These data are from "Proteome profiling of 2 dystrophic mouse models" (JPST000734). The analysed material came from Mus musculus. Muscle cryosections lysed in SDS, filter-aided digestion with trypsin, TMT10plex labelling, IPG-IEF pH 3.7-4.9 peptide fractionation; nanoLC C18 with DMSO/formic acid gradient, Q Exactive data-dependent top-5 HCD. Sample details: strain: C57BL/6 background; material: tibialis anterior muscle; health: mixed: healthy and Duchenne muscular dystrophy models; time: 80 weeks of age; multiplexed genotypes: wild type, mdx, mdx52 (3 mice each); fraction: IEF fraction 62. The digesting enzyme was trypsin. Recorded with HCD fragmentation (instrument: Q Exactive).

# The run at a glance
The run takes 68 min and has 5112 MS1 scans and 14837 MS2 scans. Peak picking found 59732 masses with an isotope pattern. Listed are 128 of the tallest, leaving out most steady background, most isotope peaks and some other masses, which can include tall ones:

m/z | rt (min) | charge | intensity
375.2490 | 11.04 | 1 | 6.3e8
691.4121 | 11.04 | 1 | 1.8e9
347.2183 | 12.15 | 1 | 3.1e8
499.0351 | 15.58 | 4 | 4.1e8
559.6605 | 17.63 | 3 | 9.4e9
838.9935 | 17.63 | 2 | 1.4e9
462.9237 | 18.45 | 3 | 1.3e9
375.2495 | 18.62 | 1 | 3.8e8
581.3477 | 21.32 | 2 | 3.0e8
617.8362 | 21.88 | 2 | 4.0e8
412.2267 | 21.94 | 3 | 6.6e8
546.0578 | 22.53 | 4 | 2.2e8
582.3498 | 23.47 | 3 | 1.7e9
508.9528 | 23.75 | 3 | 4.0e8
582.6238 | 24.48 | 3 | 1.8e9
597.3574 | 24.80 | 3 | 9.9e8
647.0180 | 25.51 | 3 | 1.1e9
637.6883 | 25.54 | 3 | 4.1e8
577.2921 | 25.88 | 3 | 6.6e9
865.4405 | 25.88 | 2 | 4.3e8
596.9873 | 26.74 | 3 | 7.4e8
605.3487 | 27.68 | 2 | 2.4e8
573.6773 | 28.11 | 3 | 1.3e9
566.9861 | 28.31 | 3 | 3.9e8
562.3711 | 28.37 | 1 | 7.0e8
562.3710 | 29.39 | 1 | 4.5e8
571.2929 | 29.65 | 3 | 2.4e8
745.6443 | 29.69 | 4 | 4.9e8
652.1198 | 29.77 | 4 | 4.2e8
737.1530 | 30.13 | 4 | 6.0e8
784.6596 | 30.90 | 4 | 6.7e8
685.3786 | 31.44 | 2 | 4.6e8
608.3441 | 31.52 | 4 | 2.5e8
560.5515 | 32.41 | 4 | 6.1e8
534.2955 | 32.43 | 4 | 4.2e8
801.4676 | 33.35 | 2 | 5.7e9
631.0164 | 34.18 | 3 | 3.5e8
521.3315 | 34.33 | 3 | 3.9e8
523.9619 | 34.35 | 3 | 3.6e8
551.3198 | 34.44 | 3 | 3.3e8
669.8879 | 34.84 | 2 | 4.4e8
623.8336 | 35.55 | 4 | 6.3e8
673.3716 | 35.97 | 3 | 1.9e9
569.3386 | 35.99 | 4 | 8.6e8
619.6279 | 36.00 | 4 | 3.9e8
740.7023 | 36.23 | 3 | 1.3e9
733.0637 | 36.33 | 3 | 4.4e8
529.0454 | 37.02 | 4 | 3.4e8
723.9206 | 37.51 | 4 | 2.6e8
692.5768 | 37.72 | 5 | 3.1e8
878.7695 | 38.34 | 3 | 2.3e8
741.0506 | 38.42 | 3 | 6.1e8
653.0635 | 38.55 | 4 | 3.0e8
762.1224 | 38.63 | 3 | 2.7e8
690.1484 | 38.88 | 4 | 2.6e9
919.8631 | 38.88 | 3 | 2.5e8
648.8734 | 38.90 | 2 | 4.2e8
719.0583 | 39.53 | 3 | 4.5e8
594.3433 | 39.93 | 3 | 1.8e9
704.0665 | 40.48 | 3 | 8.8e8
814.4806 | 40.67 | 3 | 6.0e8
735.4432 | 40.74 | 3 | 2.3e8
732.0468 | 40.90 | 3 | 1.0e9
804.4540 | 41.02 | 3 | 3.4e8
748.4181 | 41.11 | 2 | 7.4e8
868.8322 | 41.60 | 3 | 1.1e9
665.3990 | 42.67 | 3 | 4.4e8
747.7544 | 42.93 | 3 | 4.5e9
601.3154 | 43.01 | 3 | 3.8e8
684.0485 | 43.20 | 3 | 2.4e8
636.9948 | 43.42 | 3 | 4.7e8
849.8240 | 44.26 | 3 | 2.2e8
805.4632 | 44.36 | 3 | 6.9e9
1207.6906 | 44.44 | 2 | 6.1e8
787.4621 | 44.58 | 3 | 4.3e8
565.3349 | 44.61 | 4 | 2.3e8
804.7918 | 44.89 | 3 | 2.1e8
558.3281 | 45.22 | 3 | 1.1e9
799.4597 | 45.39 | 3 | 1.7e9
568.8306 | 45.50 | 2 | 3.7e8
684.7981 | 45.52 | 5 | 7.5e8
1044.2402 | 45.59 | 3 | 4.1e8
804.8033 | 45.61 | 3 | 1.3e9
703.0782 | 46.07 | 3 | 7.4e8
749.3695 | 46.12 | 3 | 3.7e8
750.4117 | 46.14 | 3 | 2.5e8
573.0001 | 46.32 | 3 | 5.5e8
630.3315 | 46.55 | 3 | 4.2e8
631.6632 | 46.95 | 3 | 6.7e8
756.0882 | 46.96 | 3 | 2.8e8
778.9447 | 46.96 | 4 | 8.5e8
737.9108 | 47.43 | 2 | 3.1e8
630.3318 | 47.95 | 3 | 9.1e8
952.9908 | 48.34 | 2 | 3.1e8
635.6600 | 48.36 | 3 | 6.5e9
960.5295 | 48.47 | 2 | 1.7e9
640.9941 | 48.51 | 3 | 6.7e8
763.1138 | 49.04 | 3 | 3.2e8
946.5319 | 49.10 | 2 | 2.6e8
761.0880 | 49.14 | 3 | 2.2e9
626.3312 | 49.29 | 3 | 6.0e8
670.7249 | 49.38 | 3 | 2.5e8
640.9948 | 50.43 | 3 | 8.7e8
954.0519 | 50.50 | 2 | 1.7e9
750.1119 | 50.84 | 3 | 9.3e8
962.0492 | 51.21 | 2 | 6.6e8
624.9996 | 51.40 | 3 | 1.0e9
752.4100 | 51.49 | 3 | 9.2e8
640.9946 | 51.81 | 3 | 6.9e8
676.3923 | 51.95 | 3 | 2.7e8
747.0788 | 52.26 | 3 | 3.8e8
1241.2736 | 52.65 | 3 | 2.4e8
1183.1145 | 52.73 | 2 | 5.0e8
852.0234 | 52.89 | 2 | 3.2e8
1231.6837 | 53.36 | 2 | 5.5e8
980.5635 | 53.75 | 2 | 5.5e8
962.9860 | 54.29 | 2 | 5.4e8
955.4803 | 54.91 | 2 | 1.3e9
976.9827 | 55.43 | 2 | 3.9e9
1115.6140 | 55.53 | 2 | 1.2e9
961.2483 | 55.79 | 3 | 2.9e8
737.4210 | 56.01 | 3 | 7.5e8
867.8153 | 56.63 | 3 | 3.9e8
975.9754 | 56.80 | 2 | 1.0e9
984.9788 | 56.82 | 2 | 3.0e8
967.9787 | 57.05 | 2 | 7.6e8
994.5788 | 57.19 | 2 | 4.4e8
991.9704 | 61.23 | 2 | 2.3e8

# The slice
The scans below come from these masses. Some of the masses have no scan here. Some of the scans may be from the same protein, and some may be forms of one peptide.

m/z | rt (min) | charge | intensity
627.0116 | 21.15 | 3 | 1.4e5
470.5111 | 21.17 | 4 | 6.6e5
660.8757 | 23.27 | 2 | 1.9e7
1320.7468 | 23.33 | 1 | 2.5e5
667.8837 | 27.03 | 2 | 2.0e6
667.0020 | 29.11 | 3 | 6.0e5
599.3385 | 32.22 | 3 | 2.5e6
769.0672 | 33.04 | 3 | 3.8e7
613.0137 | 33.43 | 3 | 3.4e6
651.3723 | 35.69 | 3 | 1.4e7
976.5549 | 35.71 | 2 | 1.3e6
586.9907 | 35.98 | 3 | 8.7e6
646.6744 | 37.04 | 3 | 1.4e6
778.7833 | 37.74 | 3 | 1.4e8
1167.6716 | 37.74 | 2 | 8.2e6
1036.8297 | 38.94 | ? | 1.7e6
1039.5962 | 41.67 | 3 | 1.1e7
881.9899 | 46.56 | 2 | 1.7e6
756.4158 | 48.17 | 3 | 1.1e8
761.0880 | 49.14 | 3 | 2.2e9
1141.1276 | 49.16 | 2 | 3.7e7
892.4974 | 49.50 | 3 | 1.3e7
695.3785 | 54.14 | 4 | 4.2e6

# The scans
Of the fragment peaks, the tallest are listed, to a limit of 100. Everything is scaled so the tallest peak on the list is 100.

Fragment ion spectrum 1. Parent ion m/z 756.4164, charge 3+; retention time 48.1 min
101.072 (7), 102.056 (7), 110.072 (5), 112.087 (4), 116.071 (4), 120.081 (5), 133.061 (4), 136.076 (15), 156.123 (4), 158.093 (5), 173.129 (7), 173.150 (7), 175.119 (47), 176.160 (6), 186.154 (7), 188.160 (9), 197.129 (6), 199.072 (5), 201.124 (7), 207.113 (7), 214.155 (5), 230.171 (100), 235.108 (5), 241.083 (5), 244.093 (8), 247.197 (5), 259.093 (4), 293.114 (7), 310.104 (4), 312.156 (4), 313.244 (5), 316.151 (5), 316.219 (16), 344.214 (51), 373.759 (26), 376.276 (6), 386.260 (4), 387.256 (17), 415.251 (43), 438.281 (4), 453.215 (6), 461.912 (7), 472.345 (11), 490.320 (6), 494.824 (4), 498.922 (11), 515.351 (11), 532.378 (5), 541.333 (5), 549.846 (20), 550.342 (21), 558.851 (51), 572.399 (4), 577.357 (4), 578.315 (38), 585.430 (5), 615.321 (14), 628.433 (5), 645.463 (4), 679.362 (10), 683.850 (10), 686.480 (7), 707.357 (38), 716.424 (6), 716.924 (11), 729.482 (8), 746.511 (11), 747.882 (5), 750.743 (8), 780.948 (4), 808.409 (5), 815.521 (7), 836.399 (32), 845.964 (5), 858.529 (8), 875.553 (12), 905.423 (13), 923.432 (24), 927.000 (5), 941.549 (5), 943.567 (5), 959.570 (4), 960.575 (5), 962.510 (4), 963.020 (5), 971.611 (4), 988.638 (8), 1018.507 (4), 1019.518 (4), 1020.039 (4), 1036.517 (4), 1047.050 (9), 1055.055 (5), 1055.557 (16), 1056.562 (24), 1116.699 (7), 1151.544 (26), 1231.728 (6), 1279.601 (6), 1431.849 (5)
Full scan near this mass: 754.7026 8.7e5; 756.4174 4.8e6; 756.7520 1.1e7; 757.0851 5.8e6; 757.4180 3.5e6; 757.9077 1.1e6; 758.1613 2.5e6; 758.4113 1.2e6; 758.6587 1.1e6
Peak labels: {"y1 +R": 175.119, "y2 +K(+229.16)": 532.378, "y3 +L": 645.463, "y4 +T": 746.511, "y4²⁺": 373.759, "y5 +E": 875.553, "y5²⁺": 438.281, "y6 +L": 988.638, "y6²⁺": 494.824, "y7 +Q": 1116.699, "y7²⁺": 558.851, "y8 +D": 1231.728, "y10 +SL": 1431.849, "y10²⁺": 716.424, "y11²⁺ +E": 780.948, "y13²⁺ +YE": 927.000, "y14²⁺ +A": 962.510, "b1 +(+229.16)-N": 344.214, "b2 +A": 415.251, "b3 +Y": 578.315, "b4 +E": 707.357, "b5 +E": 836.399, "b6 +S": 923.432, "b7 +L": 1036.517, "b8 +D": 1151.544, "b9 +Q": 1279.601, "y1-NH3": 158.093, "y2-NH3": 515.351, "y3-NH3": 628.433, "y4-NH3": 729.482, "y5-NH3": 858.529, "y6-NH3": 971.611, "y7-H2O²⁺": 549.846, "y7-NH3²⁺": 550.342, "b6-H2O": 905.423, "b7-H2O": 1018.507, "a1": 316.219, "a2": 387.256, "a4": 679.362, "a5": 808.409, "precursor-NH3³⁺": 750.743, "SL-CO internal": 173.129, "SL internal": 201.124, "AY-CO internal": 207.113, "AY internal": 235.108, "EE-H2O internal": 241.083, "DQ internal": 244.093, "EE internal": 259.093, "YE internal": 293.114, "SLD internal": 316.151, "TLK(+229.16) internal": 572.399, "imm Q": 101.072, "imm E": 102.056, "imm R-NH3": 112.087, "imm Y": 136.076, "cleaved tag": 230.171, "y14²⁺+i": 963.020, "b7-H2O+i": 1019.518}
First choice: (+229.16)-NAYEESLDQLETLK(+229.16)R
Assignment confidence: almost certain, 99%
Next best: none

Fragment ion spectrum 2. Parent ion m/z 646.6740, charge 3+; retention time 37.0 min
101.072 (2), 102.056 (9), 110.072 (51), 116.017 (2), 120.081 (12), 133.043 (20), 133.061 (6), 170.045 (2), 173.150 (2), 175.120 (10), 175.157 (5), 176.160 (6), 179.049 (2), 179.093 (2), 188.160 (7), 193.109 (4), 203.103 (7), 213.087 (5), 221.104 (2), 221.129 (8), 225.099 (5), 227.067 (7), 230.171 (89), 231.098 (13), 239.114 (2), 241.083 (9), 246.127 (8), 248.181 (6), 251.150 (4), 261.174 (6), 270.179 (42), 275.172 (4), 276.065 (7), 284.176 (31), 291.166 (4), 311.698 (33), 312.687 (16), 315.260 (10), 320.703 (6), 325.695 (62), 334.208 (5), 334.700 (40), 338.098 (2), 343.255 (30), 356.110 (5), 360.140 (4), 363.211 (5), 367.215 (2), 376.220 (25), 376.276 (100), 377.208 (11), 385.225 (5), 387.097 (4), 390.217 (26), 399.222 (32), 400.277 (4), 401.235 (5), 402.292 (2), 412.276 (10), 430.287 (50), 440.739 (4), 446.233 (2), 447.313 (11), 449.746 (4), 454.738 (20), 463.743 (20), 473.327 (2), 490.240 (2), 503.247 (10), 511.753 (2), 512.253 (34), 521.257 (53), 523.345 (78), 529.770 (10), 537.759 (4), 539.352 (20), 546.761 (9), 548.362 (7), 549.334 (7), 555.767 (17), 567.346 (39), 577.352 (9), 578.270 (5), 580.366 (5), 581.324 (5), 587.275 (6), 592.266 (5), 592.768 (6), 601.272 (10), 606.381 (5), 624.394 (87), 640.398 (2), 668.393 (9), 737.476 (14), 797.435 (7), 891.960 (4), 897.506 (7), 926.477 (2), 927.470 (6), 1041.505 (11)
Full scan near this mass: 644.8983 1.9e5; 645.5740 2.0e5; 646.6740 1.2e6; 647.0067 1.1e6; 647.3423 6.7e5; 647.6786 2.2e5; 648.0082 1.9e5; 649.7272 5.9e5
Peak labels: {"y1 +K(+229.16)": 376.276, "y2 +F": 523.345, "y3 +T": 624.394, "y4 +L": 737.476, "y5 +C(+57.02)": 897.506, "b1 +(+229.16)-I": 343.255, "b2 +S": 430.287, "b3 +H": 567.346, "b3²⁺": 284.176, "b4 +T": 668.393, "b4²⁺": 334.700, "b5 +E": 797.435, "b5²⁺": 399.222, "b6 +E": 926.477, "b6²⁺": 463.743, "b7 +D": 1041.505, "b7²⁺": 521.257, "b8²⁺ +C(+57.02)": 601.272, "y3-H2O": 606.381, "b2-H2O": 412.276, "b3-H2O": 549.334, "b3-H2O²⁺": 275.172, "b4-H2O²⁺": 325.695, "b5-H2O²⁺": 390.217, "b6-H2O²⁺": 454.738, "b7-H2O²⁺": 512.253, "b8-H2O²⁺": 592.266, "a1": 315.260, "a2": 402.292, "a3": 539.352, "a4": 640.398, "TE-CO internal": 203.103, "TE-H2O internal": 213.087, "HT-H2O internal": 221.104, "SH internal": 225.099, "TE internal": 231.098, "HT internal": 239.114, "DC(+57.02) internal": 276.065, "TEE internal": 360.140, "imm E": 102.056, "imm H": 110.072, "imm F": 120.081, "imm C(cam)": 133.043, "cleaved tag": 230.171, "b8-H2O²⁺+i": 592.768}
First choice: (+229.16)-ISHTEEDC(+57.02)LTFK(+229.16)
Assignment confidence: almost certain, 99%
Next best: none

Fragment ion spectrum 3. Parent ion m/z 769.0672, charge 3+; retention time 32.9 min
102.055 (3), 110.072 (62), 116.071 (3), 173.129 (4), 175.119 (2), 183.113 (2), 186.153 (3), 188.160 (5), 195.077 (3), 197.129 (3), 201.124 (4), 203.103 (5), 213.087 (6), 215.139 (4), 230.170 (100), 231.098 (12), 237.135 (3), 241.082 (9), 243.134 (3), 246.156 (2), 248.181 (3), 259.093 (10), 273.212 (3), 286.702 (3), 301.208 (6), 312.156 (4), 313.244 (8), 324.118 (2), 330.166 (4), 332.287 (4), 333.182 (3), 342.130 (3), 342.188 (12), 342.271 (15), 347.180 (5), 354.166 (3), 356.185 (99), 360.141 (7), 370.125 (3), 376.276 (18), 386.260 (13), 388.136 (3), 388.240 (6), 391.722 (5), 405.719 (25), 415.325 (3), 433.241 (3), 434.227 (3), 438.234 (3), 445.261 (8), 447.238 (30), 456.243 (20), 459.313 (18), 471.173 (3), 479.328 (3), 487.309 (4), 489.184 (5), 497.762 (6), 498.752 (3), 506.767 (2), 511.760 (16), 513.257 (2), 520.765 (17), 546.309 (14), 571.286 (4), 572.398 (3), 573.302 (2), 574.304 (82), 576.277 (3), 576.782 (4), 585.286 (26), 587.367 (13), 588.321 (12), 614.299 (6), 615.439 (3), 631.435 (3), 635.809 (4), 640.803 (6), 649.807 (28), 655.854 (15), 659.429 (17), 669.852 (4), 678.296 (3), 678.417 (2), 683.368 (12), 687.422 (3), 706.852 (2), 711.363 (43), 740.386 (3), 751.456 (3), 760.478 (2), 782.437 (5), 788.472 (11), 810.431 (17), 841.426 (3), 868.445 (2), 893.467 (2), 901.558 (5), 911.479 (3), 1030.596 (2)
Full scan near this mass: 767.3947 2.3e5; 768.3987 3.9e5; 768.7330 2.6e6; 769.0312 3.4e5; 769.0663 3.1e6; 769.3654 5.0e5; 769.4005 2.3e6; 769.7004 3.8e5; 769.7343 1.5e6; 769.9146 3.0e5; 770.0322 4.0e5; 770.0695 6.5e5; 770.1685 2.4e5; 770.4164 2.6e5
Peak labels: none made
First choice: unknown

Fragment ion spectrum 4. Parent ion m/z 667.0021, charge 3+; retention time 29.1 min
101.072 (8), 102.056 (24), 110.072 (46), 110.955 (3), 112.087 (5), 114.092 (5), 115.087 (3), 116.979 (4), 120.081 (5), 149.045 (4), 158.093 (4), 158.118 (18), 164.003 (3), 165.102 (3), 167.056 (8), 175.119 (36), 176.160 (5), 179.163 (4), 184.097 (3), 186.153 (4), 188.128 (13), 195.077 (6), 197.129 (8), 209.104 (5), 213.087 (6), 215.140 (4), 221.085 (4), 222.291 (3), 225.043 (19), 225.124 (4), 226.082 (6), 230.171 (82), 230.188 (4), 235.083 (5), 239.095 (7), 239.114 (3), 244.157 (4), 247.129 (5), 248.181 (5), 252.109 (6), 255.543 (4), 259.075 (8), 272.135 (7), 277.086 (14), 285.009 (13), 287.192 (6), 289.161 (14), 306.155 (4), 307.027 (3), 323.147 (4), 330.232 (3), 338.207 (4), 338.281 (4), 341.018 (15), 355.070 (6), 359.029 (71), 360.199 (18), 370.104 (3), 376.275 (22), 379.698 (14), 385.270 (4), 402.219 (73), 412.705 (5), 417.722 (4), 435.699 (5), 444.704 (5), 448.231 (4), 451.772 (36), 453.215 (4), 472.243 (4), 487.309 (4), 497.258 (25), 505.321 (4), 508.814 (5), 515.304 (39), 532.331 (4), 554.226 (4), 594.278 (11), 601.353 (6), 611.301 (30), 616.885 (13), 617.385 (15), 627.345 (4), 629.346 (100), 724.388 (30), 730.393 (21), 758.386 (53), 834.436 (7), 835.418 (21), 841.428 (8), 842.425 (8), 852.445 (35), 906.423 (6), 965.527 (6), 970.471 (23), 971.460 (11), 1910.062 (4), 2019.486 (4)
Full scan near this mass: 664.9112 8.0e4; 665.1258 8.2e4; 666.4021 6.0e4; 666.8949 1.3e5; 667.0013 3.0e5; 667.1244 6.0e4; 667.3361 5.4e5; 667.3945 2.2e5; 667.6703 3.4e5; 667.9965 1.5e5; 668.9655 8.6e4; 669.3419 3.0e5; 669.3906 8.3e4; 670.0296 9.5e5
Peak labels: {"y1 +R": 175.119, "y2 +N": 289.161, "y3 +A": 360.199, "y4 +H": 497.258, "y5 +N": 611.301, "y5²⁺": 306.155, "y6 +L": 724.388, "y7 +Q": 852.445, "y8 +I": 965.527, "b1 +(+229.16)-G": 287.192, "b2 +D": 402.219, "b3 +L": 515.304, "b4 +N": 629.346, "b5 +E": 758.386, "y1-NH3": 158.093, "y2-NH3": 272.135, "y5-NH3": 594.278, "y7-NH3": 835.418, "b6-CH4SO": 841.428, "b7-CH4SO": 970.471, "a3": 487.309, "a4": 601.353, "a5": 730.393, "HA internal": 209.104, "NH internal": 252.109, "EM(+15.99)-H2O internal": 259.075, "EM(+15.99) internal": 277.086, "NHA internal": 323.147, "imm Q": 101.072, "imm E": 102.056, "imm H": 110.072, "imm R-NH3": 112.087, "cleaved tag": 230.171, "b6-CH4SO+i": 842.425}
First choice: (+229.16)-GDLNEM(+15.99)EIQLNHANR
Assignment confidence: almost certain, 99%
Next best: none

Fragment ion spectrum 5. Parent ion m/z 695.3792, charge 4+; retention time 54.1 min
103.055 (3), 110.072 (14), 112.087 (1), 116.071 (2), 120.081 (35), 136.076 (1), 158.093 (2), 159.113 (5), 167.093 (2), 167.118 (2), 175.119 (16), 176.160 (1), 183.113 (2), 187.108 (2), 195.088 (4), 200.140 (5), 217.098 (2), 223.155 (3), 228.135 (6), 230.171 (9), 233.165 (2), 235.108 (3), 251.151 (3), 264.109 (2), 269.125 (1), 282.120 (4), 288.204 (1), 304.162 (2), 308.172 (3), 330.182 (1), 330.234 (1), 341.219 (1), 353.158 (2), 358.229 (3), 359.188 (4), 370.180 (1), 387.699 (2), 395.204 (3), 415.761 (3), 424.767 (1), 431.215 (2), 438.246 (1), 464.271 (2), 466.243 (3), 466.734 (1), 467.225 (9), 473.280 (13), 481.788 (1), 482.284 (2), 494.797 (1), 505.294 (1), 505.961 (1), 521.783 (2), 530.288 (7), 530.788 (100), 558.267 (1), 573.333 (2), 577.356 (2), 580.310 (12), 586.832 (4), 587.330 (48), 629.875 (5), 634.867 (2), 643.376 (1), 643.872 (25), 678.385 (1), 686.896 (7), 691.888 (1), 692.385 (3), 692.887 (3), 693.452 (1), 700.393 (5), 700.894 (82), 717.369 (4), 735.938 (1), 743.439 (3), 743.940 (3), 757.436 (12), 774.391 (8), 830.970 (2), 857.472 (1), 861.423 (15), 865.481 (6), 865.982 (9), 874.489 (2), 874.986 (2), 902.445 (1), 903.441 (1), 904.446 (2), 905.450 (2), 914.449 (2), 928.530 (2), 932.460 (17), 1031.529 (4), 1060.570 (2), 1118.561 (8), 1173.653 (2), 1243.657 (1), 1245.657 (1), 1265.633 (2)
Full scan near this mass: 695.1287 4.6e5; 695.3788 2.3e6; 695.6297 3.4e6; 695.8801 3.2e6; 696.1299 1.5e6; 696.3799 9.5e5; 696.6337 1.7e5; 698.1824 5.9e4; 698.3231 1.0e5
Peak labels: {"y1 +R": 175.119, "y2 +E": 304.162, "y3 +Y": 467.225, "y4 +L": 580.310, "y5 +H": 717.369, "y5²⁺": 359.188, "y6 +G": 774.391, "y6²⁺": 387.699, "y7 +S": 861.423, "y7²⁺": 431.215, "y8 +A": 932.460, "y8²⁺": 466.734, "y9 +V": 1031.529, "y10 +S": 1118.561, "y11 +F": 1265.633, "b1 +(+229.16)-Q": 358.229, "b3²⁺ +DK(+229.16)": 415.761, "b4²⁺ +D": 473.280, "b5 +D": 1060.570, "b5²⁺": 530.788, "b6 +I": 1173.653, "b6²⁺": 587.330, "b7²⁺ +I": 643.872, "b8²⁺ +N": 700.894, "b9²⁺ +I": 757.436, "b10²⁺ +F": 830.970, "b11²⁺ +S": 874.489, "y1-NH3": 158.093, "y8-H2O": 914.449, "b4-H2O²⁺": 464.271, "b5-H2O²⁺": 521.783, "b7-H2O²⁺": 634.867, "b8-H2O²⁺": 691.888, "b8-NH3²⁺": 692.385, "b11-H2O²⁺": 865.481, "b11-NH3²⁺": 865.982, "a1": 330.234, "SV-CO internal": 159.113, "GH-CO internal": 167.093, "SV internal": 187.108, "GH internal": 195.088, "IN-CO internal": 200.140, "FS-H2O internal": 217.098, "HL-CO internal": 223.155, "IN internal": 228.135, "FS internal": 235.108, "HL internal": 251.151, "SGH-H2O internal": 264.109, "SGH internal": 282.120, "GHL internal": 308.172, "IIN internal": 341.219, "ASGH internal": 353.158, "SGHL internal": 395.204, "imm H": 110.072, "imm R-NH3": 112.087, "imm F": 120.081, "imm Y": 136.076, "cleaved tag": 230.171, "b8-NH3²⁺+i": 692.887, "b11²⁺+i": 874.986}
First choice: (+229.16)-QDK(+229.16)DDIINIFSVASGHLYER
Assignment confidence: almost certain, 99%
Next best: none

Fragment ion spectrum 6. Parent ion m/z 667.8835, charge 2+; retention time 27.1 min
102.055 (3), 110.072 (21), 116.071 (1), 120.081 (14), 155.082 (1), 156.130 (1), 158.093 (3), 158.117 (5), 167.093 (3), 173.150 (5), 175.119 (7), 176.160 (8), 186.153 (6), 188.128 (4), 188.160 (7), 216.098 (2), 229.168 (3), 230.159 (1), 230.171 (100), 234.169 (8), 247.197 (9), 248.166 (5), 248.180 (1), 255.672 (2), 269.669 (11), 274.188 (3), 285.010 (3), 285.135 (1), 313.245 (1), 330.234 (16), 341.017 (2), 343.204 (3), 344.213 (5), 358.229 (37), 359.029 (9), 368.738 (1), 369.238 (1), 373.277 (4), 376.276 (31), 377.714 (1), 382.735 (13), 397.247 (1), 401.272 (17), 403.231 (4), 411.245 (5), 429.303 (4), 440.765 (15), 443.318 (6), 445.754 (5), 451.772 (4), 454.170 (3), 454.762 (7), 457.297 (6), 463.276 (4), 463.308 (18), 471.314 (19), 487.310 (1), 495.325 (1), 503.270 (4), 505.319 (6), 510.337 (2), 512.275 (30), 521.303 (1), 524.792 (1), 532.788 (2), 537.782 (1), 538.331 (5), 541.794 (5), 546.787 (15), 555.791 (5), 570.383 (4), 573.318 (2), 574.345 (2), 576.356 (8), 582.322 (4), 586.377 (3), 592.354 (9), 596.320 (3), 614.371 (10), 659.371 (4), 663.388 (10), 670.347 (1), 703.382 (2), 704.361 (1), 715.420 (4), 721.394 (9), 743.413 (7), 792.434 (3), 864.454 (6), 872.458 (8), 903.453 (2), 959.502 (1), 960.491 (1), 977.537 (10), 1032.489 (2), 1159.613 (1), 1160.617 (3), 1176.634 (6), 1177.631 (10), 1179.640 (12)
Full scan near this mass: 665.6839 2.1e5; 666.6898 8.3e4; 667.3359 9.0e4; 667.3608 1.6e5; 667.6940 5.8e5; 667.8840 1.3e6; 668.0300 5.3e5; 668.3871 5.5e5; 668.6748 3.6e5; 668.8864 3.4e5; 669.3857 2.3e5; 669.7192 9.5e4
Peak labels: {"y1 +K(+229.16)": 376.276, "y2 +S": 463.308, "y3 +E": 592.354, "y4 +E": 721.394, "y5 +E(+14.02)": 864.454, "y6 +L": 977.537, "b1 +(+229.16)-Q": 358.229, "b2 +L": 471.314, "b3 +E(+14.02)": 614.371, "b4 +E": 743.413, "b5 +E": 872.458, "y3-H2O": 574.345, "y4-H2O": 703.382, "y4-NH3": 704.361, "a1": 330.234, "a2": 443.318, "a3": 586.377, "a4": 715.420, "precursor-NH3²⁺": 659.371, "imm E": 102.055, "cleaved tag": 230.171}
First choice: (+229.16)-QLE(+14.02)EESK(+229.16)
Assignment confidence: highly likely, 90%
Next best: none

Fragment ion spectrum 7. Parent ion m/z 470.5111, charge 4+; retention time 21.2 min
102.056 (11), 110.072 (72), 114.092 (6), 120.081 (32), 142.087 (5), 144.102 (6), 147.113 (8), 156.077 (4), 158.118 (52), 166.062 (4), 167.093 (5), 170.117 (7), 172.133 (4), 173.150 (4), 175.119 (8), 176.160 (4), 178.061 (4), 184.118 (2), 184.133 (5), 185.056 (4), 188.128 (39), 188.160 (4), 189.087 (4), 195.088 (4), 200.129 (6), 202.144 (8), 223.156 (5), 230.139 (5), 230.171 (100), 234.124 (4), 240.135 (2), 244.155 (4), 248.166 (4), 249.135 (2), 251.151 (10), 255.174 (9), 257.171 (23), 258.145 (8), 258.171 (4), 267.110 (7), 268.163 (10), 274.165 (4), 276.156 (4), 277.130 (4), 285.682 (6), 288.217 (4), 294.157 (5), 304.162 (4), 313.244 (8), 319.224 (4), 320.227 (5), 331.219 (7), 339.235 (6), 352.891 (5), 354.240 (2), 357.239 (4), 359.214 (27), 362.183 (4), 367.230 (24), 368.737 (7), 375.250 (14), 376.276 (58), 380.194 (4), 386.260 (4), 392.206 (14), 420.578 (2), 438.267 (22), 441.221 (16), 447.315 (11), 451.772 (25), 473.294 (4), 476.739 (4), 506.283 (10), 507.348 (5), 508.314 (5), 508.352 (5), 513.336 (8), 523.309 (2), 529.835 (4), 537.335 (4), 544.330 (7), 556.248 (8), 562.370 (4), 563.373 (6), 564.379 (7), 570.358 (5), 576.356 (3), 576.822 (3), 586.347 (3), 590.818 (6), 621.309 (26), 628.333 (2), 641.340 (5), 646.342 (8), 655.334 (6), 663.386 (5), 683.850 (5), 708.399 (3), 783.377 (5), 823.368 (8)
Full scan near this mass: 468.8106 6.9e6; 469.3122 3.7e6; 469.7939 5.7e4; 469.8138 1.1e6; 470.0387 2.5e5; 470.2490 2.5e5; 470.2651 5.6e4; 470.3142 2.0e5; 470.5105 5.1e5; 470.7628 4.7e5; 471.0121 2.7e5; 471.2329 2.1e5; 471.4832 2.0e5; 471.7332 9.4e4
Peak labels: {"y1 +K(+229.16)": 376.276, "y2 +H": 513.336, "y2²⁺": 257.171, "y3 +G": 570.358, "y3²⁺": 285.682, "y5³⁺ +K(+229.16)E": 352.891, "y6²⁺ +D": 586.347, "b1 +(+229.16)-E": 359.214, "b2 +F": 506.283, "b3 +N(+0.98)": 621.309, "b5 +SD": 823.368, "b6²⁺ +K(+229.16)": 590.818, "b7²⁺ +E": 655.334, "b8²⁺ +G": 683.850, "a1": 331.219, "K(+229.16)EG internal": 544.330, "imm E": 102.056, "imm H": 110.072, "imm F": 120.081, "cleaved tag": 230.171}
First choice: (+229.16)-EFN(+0.98)SDK(+229.16)EGHK(+229.16)
Assignment confidence: almost certain, 99%
Next best: none

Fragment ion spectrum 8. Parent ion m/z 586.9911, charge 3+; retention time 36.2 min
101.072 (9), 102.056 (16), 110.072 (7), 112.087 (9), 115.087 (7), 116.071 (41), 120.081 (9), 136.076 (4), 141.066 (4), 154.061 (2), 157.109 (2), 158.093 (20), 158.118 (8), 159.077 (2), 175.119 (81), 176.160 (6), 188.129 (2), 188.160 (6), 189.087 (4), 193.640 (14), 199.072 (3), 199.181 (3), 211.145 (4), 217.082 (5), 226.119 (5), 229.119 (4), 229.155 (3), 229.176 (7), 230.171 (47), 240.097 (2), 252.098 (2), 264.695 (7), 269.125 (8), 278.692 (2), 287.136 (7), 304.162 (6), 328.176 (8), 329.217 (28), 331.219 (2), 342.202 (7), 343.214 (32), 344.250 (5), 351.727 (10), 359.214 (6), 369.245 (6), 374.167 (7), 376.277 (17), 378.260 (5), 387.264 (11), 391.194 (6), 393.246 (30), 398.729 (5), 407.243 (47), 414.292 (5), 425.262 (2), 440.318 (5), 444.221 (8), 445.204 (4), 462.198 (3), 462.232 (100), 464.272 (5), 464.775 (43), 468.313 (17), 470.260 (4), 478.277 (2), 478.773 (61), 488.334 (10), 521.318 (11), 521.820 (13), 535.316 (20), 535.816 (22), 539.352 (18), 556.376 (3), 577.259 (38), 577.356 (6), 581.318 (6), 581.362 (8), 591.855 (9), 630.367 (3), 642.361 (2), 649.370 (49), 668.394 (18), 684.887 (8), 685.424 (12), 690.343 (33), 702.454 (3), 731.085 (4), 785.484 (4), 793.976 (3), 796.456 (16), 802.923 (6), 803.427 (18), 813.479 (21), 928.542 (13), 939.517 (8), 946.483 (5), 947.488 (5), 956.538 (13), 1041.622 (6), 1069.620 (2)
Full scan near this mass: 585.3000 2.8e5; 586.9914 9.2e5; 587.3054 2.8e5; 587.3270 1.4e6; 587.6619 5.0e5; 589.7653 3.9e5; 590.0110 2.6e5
Peak labels: {"y1 +R": 175.119, "y2 +E": 304.162, "y3 +S": 391.194, "y4 +A": 462.232, "y5 +D": 577.259, "y6 +L": 690.343, "y7 +L": 803.427, "y8 +E(+14.02)": 946.483, "b1²⁺ +(+229.16)-R": 193.640, "b3 +VA": 556.376, "b3²⁺": 278.692, "b4 +E": 685.424, "b4²⁺": 343.214, "b5 +Q": 813.479, "b5²⁺": 407.243, "b6 +E(+14.02)": 956.538, "b6²⁺": 478.773, "b7 +L": 1069.620, "b7²⁺": 535.316, "b8²⁺ +L": 591.855, "b9²⁺ +D": 649.370, "b10²⁺ +A": 684.887, "y1-H2O": 157.109, "y1-NH3": 158.093, "y2-NH3": 287.136, "y3-NH3": 374.167, "y4-H2O": 444.221, "y4-NH3": 445.204, "b2-NH3": 468.313, "b3-NH3": 539.352, "b4-NH3": 668.394, "b5-NH3": 796.456, "b5-NH3²⁺": 398.729, "b6-NH3": 939.517, "b6-NH3²⁺": 470.260, "a5": 785.484, "a6": 928.542, "a7": 1041.622, "precursor-NH3³⁺": 581.318, "AS-H2O internal": 141.066, "AS internal": 159.077, "SE-CO internal": 189.087, "SE-H2O internal": 199.072, "SE internal": 217.082, "LD internal": 229.119, "LLD internal": 342.202, "imm Q": 101.072, "imm E": 102.056, "imm R-NH3": 112.087, "cleaved tag": 230.171, "b7²⁺+i": 535.816, "y8+i": 947.488}
First choice: (+229.16)-RVAEQE(+14.02)LLDASER
Assignment confidence: highly likely, 90%
Next best: none

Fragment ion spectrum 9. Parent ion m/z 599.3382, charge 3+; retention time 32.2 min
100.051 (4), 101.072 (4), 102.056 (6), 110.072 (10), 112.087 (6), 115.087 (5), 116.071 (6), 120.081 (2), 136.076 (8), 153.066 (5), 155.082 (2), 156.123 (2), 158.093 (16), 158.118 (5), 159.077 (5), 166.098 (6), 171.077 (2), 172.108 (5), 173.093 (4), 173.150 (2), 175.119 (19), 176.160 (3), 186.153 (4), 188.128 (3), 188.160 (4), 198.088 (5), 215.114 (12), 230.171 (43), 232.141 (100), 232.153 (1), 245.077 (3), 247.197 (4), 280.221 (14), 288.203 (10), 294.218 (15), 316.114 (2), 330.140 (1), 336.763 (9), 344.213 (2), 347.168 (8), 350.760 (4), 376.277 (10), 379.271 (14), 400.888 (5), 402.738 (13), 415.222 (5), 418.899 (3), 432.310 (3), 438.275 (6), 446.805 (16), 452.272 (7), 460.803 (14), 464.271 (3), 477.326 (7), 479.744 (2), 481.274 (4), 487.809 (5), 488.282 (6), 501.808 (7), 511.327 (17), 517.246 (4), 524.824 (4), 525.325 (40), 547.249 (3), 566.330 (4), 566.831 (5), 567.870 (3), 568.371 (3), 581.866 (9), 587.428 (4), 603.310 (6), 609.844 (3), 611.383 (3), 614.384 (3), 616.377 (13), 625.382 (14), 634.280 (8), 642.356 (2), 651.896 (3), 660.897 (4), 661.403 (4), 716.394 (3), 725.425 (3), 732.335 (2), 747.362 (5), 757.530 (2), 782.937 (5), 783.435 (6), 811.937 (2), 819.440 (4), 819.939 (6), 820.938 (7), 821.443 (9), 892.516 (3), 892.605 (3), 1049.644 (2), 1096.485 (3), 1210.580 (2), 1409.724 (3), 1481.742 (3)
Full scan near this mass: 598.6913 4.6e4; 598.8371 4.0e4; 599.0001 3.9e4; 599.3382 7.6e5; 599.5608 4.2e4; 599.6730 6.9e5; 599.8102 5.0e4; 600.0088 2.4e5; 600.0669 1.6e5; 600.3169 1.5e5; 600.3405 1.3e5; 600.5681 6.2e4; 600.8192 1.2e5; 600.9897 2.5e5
Peak labels: {"y1 +R": 175.119, "y2 +G": 232.141, "y3 +D": 347.168, "y5 +AE": 547.249, "y6 +S": 634.280, "y7 +I": 747.362, "y10 +GYE": 1096.485, "b1 +(+229.16)-K(+229.16)": 587.428, "b1²⁺": 294.218, "b2²⁺ +L": 350.760, "b3 +G": 757.530, "b3²⁺": 379.271, "b4²⁺ +Y": 460.803, "b5 +E": 1049.644, "b5²⁺": 525.325, "b6²⁺ +I": 581.866, "b7²⁺ +S": 625.382, "b8²⁺ +A": 660.897, "b9²⁺ +E": 725.425, "b10²⁺ +D": 782.937, "y1-NH3": 158.093, "y2-NH3": 215.114, "y3-NH3": 330.140, "b7-H2O²⁺": 616.377, "b8-H2O²⁺": 651.896, "SA internal": 159.077, "ED internal": 245.077, "AED internal": 316.114, "imm E": 102.056, "imm R-NH3": 112.087, "imm Y": 136.076, "cleaved tag": 230.171, "b8²⁺+i": 661.403, "b10²⁺+i": 783.435}
First choice: (+229.16)-K(+229.16)LGYEISAEDGR
Assignment confidence: almost certain, 99%
Next best: none

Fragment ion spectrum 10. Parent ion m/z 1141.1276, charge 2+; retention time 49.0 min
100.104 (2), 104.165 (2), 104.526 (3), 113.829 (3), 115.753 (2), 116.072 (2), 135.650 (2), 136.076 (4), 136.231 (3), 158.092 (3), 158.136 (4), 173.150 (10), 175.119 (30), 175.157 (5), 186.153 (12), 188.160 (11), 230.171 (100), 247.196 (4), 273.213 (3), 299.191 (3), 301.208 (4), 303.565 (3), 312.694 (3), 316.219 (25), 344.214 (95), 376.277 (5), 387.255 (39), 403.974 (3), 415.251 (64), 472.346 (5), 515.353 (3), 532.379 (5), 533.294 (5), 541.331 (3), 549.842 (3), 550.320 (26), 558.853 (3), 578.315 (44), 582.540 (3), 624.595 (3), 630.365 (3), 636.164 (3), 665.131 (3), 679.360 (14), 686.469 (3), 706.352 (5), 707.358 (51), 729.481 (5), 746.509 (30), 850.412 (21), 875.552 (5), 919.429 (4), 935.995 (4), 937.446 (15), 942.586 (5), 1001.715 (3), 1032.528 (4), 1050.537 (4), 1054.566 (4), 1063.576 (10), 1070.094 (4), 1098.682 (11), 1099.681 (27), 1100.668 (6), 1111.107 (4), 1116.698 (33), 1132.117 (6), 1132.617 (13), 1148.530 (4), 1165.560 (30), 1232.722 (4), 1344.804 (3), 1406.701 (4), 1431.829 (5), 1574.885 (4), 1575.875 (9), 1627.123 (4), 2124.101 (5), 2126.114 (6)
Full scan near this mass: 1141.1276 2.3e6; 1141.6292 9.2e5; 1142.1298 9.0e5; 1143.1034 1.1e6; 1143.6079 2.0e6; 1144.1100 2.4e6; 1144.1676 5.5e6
Compared with scan 1, this peptide measures about 14.01 Da heavier. Shared peaks include that scan's b4, y1, y2, y4, y5, y7, y7²⁺ and y10. Moved by the same mass: that scan's b5 to 850.412, b6 to 937.446, b7 to 1050.537, b8 to 1165.560.
Peak labels: {"y1 +R": 175.119, "y2 +K(+229.16)": 532.379, "y4 +TL": 746.509, "y5 +E": 875.552, "y7 +QL": 1116.698, "y7²⁺": 558.853, "y9 +LD": 1344.804, "y10 +S": 1431.829, "y11 +E(+14.02)": 1574.885, "b1 +(+229.16)-N": 344.214, "b2 +A": 415.251, "b3 +Y": 578.315, "b4 +E": 707.358, "b5 +E(+14.02)": 850.412, "b6 +S": 937.446, "b7 +L": 1050.537, "b8 +D": 1165.560, "b10 +QL": 1406.701, "y1-NH3": 158.092, "y2-NH3": 515.353, "y4-NH3": 729.481, "y7-H2O": 1098.682, "y7-NH3": 1099.681, "y7-H2O²⁺": 549.842, "b6-H2O": 919.429, "b7-H2O": 1032.528, "b8-NH3": 1148.530, "a1": 316.219, "a2": 387.255, "a3": 550.320, "a4": 679.360, "precursor-H2O²⁺": 1132.117, "precursor-NH3²⁺": 1132.617, "imm Y": 136.076, "cleaved tag": 230.171}
First choice: (+229.16)-NAYEE(+14.02)SLDQLETLK(+229.16)R
Assignment confidence: highly likely, 90%
Next best: none

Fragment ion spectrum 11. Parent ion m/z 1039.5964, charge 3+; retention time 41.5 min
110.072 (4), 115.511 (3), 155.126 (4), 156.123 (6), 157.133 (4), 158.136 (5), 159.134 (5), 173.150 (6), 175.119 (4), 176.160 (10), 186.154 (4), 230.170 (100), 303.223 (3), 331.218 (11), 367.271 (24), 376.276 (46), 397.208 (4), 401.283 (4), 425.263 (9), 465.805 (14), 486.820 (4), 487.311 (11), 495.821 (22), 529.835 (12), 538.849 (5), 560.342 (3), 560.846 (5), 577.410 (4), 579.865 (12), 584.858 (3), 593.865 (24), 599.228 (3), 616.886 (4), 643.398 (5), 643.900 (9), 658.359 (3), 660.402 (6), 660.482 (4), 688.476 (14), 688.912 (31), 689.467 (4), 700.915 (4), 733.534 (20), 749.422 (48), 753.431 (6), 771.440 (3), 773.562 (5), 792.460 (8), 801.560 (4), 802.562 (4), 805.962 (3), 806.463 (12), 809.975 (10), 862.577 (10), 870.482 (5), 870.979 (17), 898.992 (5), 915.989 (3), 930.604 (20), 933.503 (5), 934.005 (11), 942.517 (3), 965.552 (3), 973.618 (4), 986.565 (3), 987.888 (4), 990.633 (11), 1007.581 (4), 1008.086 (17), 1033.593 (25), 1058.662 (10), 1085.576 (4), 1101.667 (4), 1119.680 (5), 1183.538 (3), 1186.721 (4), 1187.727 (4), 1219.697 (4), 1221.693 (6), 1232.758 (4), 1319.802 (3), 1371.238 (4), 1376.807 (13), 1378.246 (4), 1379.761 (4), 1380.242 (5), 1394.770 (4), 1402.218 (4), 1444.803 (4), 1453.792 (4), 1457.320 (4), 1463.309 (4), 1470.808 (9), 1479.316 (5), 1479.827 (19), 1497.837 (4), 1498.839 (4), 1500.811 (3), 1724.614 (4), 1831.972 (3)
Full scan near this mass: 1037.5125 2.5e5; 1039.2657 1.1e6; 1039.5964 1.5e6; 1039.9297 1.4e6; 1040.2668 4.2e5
Peak labels: none made
First choice: not identified

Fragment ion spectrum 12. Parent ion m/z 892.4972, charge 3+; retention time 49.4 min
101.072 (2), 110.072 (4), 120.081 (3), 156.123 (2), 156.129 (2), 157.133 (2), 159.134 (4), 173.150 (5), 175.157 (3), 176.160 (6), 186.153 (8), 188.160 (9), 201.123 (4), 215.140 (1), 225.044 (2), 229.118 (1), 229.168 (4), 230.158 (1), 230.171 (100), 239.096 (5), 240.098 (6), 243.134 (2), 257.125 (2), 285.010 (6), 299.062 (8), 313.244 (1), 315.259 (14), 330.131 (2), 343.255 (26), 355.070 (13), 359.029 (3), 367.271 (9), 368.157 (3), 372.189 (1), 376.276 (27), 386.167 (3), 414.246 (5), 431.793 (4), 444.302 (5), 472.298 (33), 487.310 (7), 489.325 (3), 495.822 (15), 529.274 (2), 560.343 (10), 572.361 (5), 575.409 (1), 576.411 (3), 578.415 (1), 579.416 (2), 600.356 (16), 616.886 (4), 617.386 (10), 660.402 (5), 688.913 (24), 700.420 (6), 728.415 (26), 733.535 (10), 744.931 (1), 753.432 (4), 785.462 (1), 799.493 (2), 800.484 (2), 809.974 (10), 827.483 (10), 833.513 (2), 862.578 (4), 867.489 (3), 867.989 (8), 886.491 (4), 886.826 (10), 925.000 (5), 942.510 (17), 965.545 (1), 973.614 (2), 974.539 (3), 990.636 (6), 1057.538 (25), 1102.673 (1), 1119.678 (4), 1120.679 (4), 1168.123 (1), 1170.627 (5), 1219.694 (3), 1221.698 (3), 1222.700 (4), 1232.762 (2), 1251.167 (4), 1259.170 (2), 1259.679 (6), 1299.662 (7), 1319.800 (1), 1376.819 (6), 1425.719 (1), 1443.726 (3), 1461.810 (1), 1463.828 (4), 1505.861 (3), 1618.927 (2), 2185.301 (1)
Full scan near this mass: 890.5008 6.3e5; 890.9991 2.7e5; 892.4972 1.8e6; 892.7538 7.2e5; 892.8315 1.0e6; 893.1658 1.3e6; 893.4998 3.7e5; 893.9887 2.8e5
Peak labels: {"y1 +K(+229.16)": 376.276, "y2 +K(+229.16)": 733.535, "y2²⁺": 367.271, "y3 +E": 862.578, "y3²⁺": 431.793, "y4 +Q": 990.636, "y4²⁺": 495.822, "y5 +E": 1119.678, "y5²⁺": 560.343, "y6 +L": 1232.762, "y6²⁺": 616.886, "y7 +S": 1319.800, "y7²⁺": 660.402, "y8 +G": 1376.819, "y8²⁺": 688.913, "y9 +E": 1505.861, "y9²⁺": 753.432, "y10²⁺ +L": 809.974, "y11²⁺ +D": 867.489, "y12²⁺ +D": 925.000, "y13²⁺ +V": 974.539, "b1 +(+229.16)-L": 343.255, "b2 +E": 472.298, "b3 +Q": 600.356, "b4 +Q": 728.415, "b5 +V": 827.483, "b6 +D": 942.510, "b7 +D": 1057.538, "b8 +L": 1170.627, "b9 +E": 1299.662, "b11 +GS": 1443.726, "y4-NH3": 973.614, "y4-NH3²⁺": 487.310, "b11-H2O": 1425.719, "a1": 315.259, "a2": 444.302, "a3": 572.361, "a4": 700.420, "a5": 799.493, "precursor-H2O³⁺": 886.491, "precursor-NH3³⁺": 886.826, "SL internal": 201.123, "LE-CO internal": 215.140, "DL internal": 229.118, "LE internal": 243.134, "QQ internal": 257.125, "VDD internal": 330.131, "EQQ-H2O internal": 368.157, "EQQ internal": 386.167, "imm Q": 101.072, "cleaved tag": 230.171, "y5+i": 1120.679}
First choice: (+229.16)-LEQQVDDLEGSLEQEK(+229.16)K(+229.16)
Assignment confidence: almost certain, 99%
Next best: none

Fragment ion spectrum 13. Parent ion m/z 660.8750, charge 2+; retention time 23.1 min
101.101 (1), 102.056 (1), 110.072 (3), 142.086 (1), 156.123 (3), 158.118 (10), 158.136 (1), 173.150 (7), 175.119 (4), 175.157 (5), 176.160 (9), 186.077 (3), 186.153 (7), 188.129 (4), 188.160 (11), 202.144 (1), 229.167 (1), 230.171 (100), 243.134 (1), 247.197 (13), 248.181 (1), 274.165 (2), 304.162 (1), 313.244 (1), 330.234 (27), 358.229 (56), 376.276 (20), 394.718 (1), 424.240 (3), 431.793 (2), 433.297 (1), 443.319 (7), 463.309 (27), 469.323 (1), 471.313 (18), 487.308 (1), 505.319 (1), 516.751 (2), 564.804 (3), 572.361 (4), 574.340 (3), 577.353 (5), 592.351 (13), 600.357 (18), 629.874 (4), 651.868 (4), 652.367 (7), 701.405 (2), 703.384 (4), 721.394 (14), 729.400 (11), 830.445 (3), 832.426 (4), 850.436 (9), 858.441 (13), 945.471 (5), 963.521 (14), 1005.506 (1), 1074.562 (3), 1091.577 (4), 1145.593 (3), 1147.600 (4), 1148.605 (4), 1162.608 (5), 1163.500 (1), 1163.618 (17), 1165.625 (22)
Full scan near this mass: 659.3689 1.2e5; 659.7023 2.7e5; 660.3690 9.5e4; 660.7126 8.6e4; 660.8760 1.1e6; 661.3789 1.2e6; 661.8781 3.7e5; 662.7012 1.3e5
Relative to scan 6, this peptide measures about 14.02 Da lighter. The peaks in common include that scan's b1, b2, y1, y2, y3 and y4. Moved by the same mass: scan 6's b3 to 600.357, b4 to 729.400, b5 to 858.441, y5 to 850.436, y6 to 963.521.
Peak labels: {"y1 +K(+229.16)": 376.276, "y2 +S": 463.309, "y3 +E": 592.351, "y4 +E": 721.394, "y5 +E": 850.436, "y6 +L": 963.521, "b1 +(+229.16)-Q": 358.229, "b2 +L": 471.313, "b3 +E": 600.357, "b4 +E": 729.400, "b5 +E": 858.441, "b6 +S": 945.471, "y3-H2O": 574.340, "y4-H2O": 703.384, "y5-H2O": 832.426, "a1": 330.234, "a2": 443.319, "a3": 572.361, "a4": 701.405, "a5": 830.445, "precursor-H2O²⁺": 651.868, "precursor-NH3²⁺": 652.367, "LE internal": 243.134, "imm E": 102.056, "cleaved tag": 230.171}
First choice: (+229.16)-QLEEESK(+229.16)
Assignment confidence: almost certain, 99%
Next best: none

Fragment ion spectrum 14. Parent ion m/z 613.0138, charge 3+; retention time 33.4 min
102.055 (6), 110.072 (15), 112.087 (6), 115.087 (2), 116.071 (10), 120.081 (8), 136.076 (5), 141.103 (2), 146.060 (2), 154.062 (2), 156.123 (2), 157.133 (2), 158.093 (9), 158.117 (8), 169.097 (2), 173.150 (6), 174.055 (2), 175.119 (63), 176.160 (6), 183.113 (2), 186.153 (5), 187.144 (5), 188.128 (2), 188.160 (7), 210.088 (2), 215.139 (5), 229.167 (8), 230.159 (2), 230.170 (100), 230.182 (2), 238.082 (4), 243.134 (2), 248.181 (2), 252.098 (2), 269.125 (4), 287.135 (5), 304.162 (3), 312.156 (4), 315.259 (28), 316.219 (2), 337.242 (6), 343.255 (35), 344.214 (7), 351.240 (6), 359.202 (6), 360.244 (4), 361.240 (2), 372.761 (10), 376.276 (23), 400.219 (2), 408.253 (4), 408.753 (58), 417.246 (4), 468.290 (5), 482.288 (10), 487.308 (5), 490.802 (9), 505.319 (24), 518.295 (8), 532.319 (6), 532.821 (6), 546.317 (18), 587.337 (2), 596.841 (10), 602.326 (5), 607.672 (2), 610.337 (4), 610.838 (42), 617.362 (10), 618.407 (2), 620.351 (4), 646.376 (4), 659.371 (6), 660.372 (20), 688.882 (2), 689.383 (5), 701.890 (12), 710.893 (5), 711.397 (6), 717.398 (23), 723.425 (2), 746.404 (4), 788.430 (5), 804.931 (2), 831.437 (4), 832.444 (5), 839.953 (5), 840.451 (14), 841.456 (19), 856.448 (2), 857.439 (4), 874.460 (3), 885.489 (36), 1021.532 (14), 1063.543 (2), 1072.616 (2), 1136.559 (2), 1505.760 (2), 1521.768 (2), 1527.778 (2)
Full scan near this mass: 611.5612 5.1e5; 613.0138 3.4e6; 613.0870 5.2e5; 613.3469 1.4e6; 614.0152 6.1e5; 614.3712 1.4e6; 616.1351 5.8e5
Peak labels: {"y1 +R": 175.119, "y2 +E": 304.162, "y3 +L": 417.246, "y4 +T": 518.295, "y5 +V": 617.362, "y6 +E": 746.404, "y7 +Q": 874.460, "y8 +F": 1021.532, "y9 +D": 1136.559, "b1 +(+229.16)-N": 344.214, "b2²⁺ +K(+229.16)": 351.240, "b3²⁺ +D": 408.753, "b4²⁺ +F": 482.288, "b5²⁺ +Q": 546.317, "b6²⁺ +E": 610.838, "b7²⁺ +V": 660.372, "b8²⁺ +T": 710.893, "y1-NH3": 158.093, "y2-NH3": 287.135, "y3-NH3": 400.219, "y7-H2O": 856.448, "y7-NH3": 857.439, "b6-NH3²⁺": 602.326, "b8-H2O²⁺": 701.890, "a1": 316.219, "imm E": 102.055, "imm R-NH3": 112.087, "imm F": 120.081, "cleaved tag": 230.170, "b8²⁺+i": 711.397}
First choice: (+229.16)-NK(+229.16)DFQEVTLER
Assignment confidence: almost certain, 99%
Next best: none

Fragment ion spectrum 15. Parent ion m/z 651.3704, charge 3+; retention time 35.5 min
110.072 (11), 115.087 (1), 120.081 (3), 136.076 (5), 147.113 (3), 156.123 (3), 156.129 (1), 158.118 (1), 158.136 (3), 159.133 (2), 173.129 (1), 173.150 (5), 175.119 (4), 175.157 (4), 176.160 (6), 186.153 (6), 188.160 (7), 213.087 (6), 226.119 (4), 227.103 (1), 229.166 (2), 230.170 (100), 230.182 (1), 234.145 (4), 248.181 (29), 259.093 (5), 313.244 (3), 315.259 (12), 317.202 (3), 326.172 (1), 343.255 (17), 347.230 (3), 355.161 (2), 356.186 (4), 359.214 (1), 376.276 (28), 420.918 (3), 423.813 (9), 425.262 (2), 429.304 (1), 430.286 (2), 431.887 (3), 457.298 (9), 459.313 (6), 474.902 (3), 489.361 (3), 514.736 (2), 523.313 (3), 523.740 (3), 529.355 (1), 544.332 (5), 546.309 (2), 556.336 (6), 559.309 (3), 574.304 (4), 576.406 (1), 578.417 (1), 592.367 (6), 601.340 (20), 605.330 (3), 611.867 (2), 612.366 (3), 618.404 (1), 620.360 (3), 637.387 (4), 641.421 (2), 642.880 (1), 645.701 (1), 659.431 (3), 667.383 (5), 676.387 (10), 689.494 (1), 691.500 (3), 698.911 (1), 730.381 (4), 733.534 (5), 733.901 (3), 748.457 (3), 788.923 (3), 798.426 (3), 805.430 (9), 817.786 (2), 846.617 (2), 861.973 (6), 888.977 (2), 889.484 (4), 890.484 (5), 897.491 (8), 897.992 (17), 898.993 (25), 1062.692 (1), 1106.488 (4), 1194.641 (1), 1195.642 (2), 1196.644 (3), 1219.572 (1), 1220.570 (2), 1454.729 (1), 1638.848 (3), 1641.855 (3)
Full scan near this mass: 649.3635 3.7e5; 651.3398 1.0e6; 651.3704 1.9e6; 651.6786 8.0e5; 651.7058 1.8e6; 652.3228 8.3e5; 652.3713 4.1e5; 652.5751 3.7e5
Peak labels: {"y1 +K(+229.16)": 376.276, "y2 +K(+229.16)": 733.534, "y3 +L": 846.617, "y3²⁺": 423.813, "y5 +SE": 1062.692, "y6²⁺ +C(+57.02)": 611.867, "y7²⁺ +E": 676.387, "y8²⁺ +D": 733.901, "y9²⁺ +E(+14.02)": 805.430, "b1 +(+229.16)-L": 343.255, "b3 +E(+14.02)D": 601.340, "b4 +E": 730.381, "b7 +C(+57.02)SE": 1106.488, "b8 +L": 1219.572, "b9²⁺ +K(+229.16)": 788.923, "y7-H2O²⁺": 667.383, "a1": 315.259, "precursor-NH3³⁺": 645.701, "cleaved tag": 230.170}
First choice: (+229.16)-LE(+14.02)DEC(+57.02)SELK(+229.16)K(+229.16)
Assignment confidence: highly likely, 85%
Next best: anything else (less likely, 15%)

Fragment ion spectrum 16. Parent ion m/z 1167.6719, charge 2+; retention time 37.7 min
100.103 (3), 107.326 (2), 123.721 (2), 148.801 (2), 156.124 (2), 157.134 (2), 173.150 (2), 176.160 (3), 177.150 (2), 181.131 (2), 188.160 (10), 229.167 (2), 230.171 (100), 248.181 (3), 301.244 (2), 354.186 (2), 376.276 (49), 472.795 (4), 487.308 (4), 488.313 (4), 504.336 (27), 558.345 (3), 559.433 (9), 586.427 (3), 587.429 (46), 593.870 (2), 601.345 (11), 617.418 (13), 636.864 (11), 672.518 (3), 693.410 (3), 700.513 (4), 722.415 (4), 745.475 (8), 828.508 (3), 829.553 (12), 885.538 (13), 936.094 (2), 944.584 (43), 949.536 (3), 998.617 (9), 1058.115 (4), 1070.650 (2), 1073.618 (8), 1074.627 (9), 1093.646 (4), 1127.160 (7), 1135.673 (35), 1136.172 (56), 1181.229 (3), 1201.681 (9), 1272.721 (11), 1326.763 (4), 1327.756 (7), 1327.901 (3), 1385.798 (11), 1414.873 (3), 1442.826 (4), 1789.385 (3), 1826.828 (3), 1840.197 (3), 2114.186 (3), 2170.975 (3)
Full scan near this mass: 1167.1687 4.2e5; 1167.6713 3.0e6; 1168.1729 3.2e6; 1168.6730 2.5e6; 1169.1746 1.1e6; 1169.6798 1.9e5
Peak labels: {"y1 +K(+229.16)": 376.276, "y2 +Q": 504.336, "y3 +L": 617.418, "y4 +Q": 745.475, "y6 +GM(+15.99)": 949.536, "b1 +(+229.16)-K(+229.16)": 587.429, "b2 +I": 700.513, "b3 +E": 829.553, "b4 +D": 944.584, "b5 +E": 1073.618, "b6 +Q": 1201.681, "b7 +A": 1272.721, "b7²⁺": 636.864, "b8 +L": 1385.798, "b8²⁺": 693.410, "b9 +G": 1442.826, "y2-NH3": 487.308, "y6-CH4SO": 885.538, "y7-CH4SO": 998.617, "y10-CH4SO": 1326.763, "a1": 559.433, "a2": 672.518, "precursor-CH4SO²⁺": 1135.673, "cleaved tag": 230.171, "b5+i": 1074.627, "precursor-CH4SO²⁺+i": 1136.172}
First choice: (+229.16)-K(+229.16)IEDEQALGM(+15.99)QLQK(+229.16)
Assignment confidence: almost certain, 99%
Next best: none

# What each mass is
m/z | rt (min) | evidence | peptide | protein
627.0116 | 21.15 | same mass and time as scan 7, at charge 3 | (+229.16)-EFN(+0.98)SDK(+229.16)EGHK(+229.16) | C3
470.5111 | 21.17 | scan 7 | (+229.16)-EFN(+0.98)SDK(+229.16)EGHK(+229.16) | C3
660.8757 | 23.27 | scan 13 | (+229.16)-QLEEESK(+229.16) | Myh4 (or a close relative)
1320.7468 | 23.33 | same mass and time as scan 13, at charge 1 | (+229.16)-QLEEESK(+229.16) | Myh4 (or a close relative)
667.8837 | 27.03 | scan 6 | (+229.16)-QLE(+14.02)EESK(+229.16) | Myh4 (or a close relative)
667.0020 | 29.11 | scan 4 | (+229.16)-GDLNEM(+15.99)EIQLNHANR | Myh4 (or a close relative)
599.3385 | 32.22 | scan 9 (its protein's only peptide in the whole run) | (+229.16)-K(+229.16)LGYEISAEDGR | Tns2 (rests on one peptide)
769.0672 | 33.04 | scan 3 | unknown | -
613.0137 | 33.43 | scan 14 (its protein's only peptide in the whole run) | (+229.16)-NK(+229.16)DFQEVTLER | Ciao3 (rests on one peptide)
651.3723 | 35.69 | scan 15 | (+229.16)-LE(+14.02)DEC(+57.02)SELK(+229.16)K(+229.16) | Myh4 (or a close relative)
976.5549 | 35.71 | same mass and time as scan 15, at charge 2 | (+229.16)-LE(+14.02)DEC(+57.02)SELK(+229.16)K(+229.16) | Myh4 (or a close relative)
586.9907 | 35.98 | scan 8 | (+229.16)-RVAEQE(+14.02)LLDASER | Myh4
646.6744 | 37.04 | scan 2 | (+229.16)-ISHTEEDC(+57.02)LTFK(+229.16) | C3
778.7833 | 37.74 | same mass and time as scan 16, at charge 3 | (+229.16)-K(+229.16)IEDEQALGM(+15.99)QLQK(+229.16) | Myh4 (or a close relative)
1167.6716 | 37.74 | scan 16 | (+229.16)-K(+229.16)IEDEQALGM(+15.99)QLQK(+229.16) | Myh4 (or a close relative)
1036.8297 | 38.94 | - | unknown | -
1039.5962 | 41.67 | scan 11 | unknown | -
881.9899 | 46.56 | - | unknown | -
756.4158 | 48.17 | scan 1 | (+229.16)-NAYEESLDQLETLK(+229.16)R | Myh4 (or a close relative)
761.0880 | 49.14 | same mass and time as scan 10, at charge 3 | (+229.16)-NAYEE(+14.02)SLDQLETLK(+229.16)R | Myh4 (or a close relative)
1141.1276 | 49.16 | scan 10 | (+229.16)-NAYEE(+14.02)SLDQLETLK(+229.16)R | Myh4 (or a close relative)
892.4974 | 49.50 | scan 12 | (+229.16)-LEQQVDDLEGSLEQEK(+229.16)K(+229.16) | Myh4 (or a close relative)
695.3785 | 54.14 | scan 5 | (+229.16)-QDK(+229.16)DDIINIFSVASGHLYER | Uggt1

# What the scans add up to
- Scans 1, 4, 6, 8, 10, 12, 13, 15 and 16: 7 peptides of Myosin-4 (Myh4, Q5SX39). These scans cover residues 947-956, 1031-1047, 1097-1110, 1322-1328, 1490-1504, 1624-1638 and 1704-1716 of its 1939 residues. 6 of the peptides could also come from a close relative.
- Scans 2 and 7: 2 peptides of Complement C3 (C3, P01027). These scans cover residues 96-105 and 1451-1462 of its 1663 residues.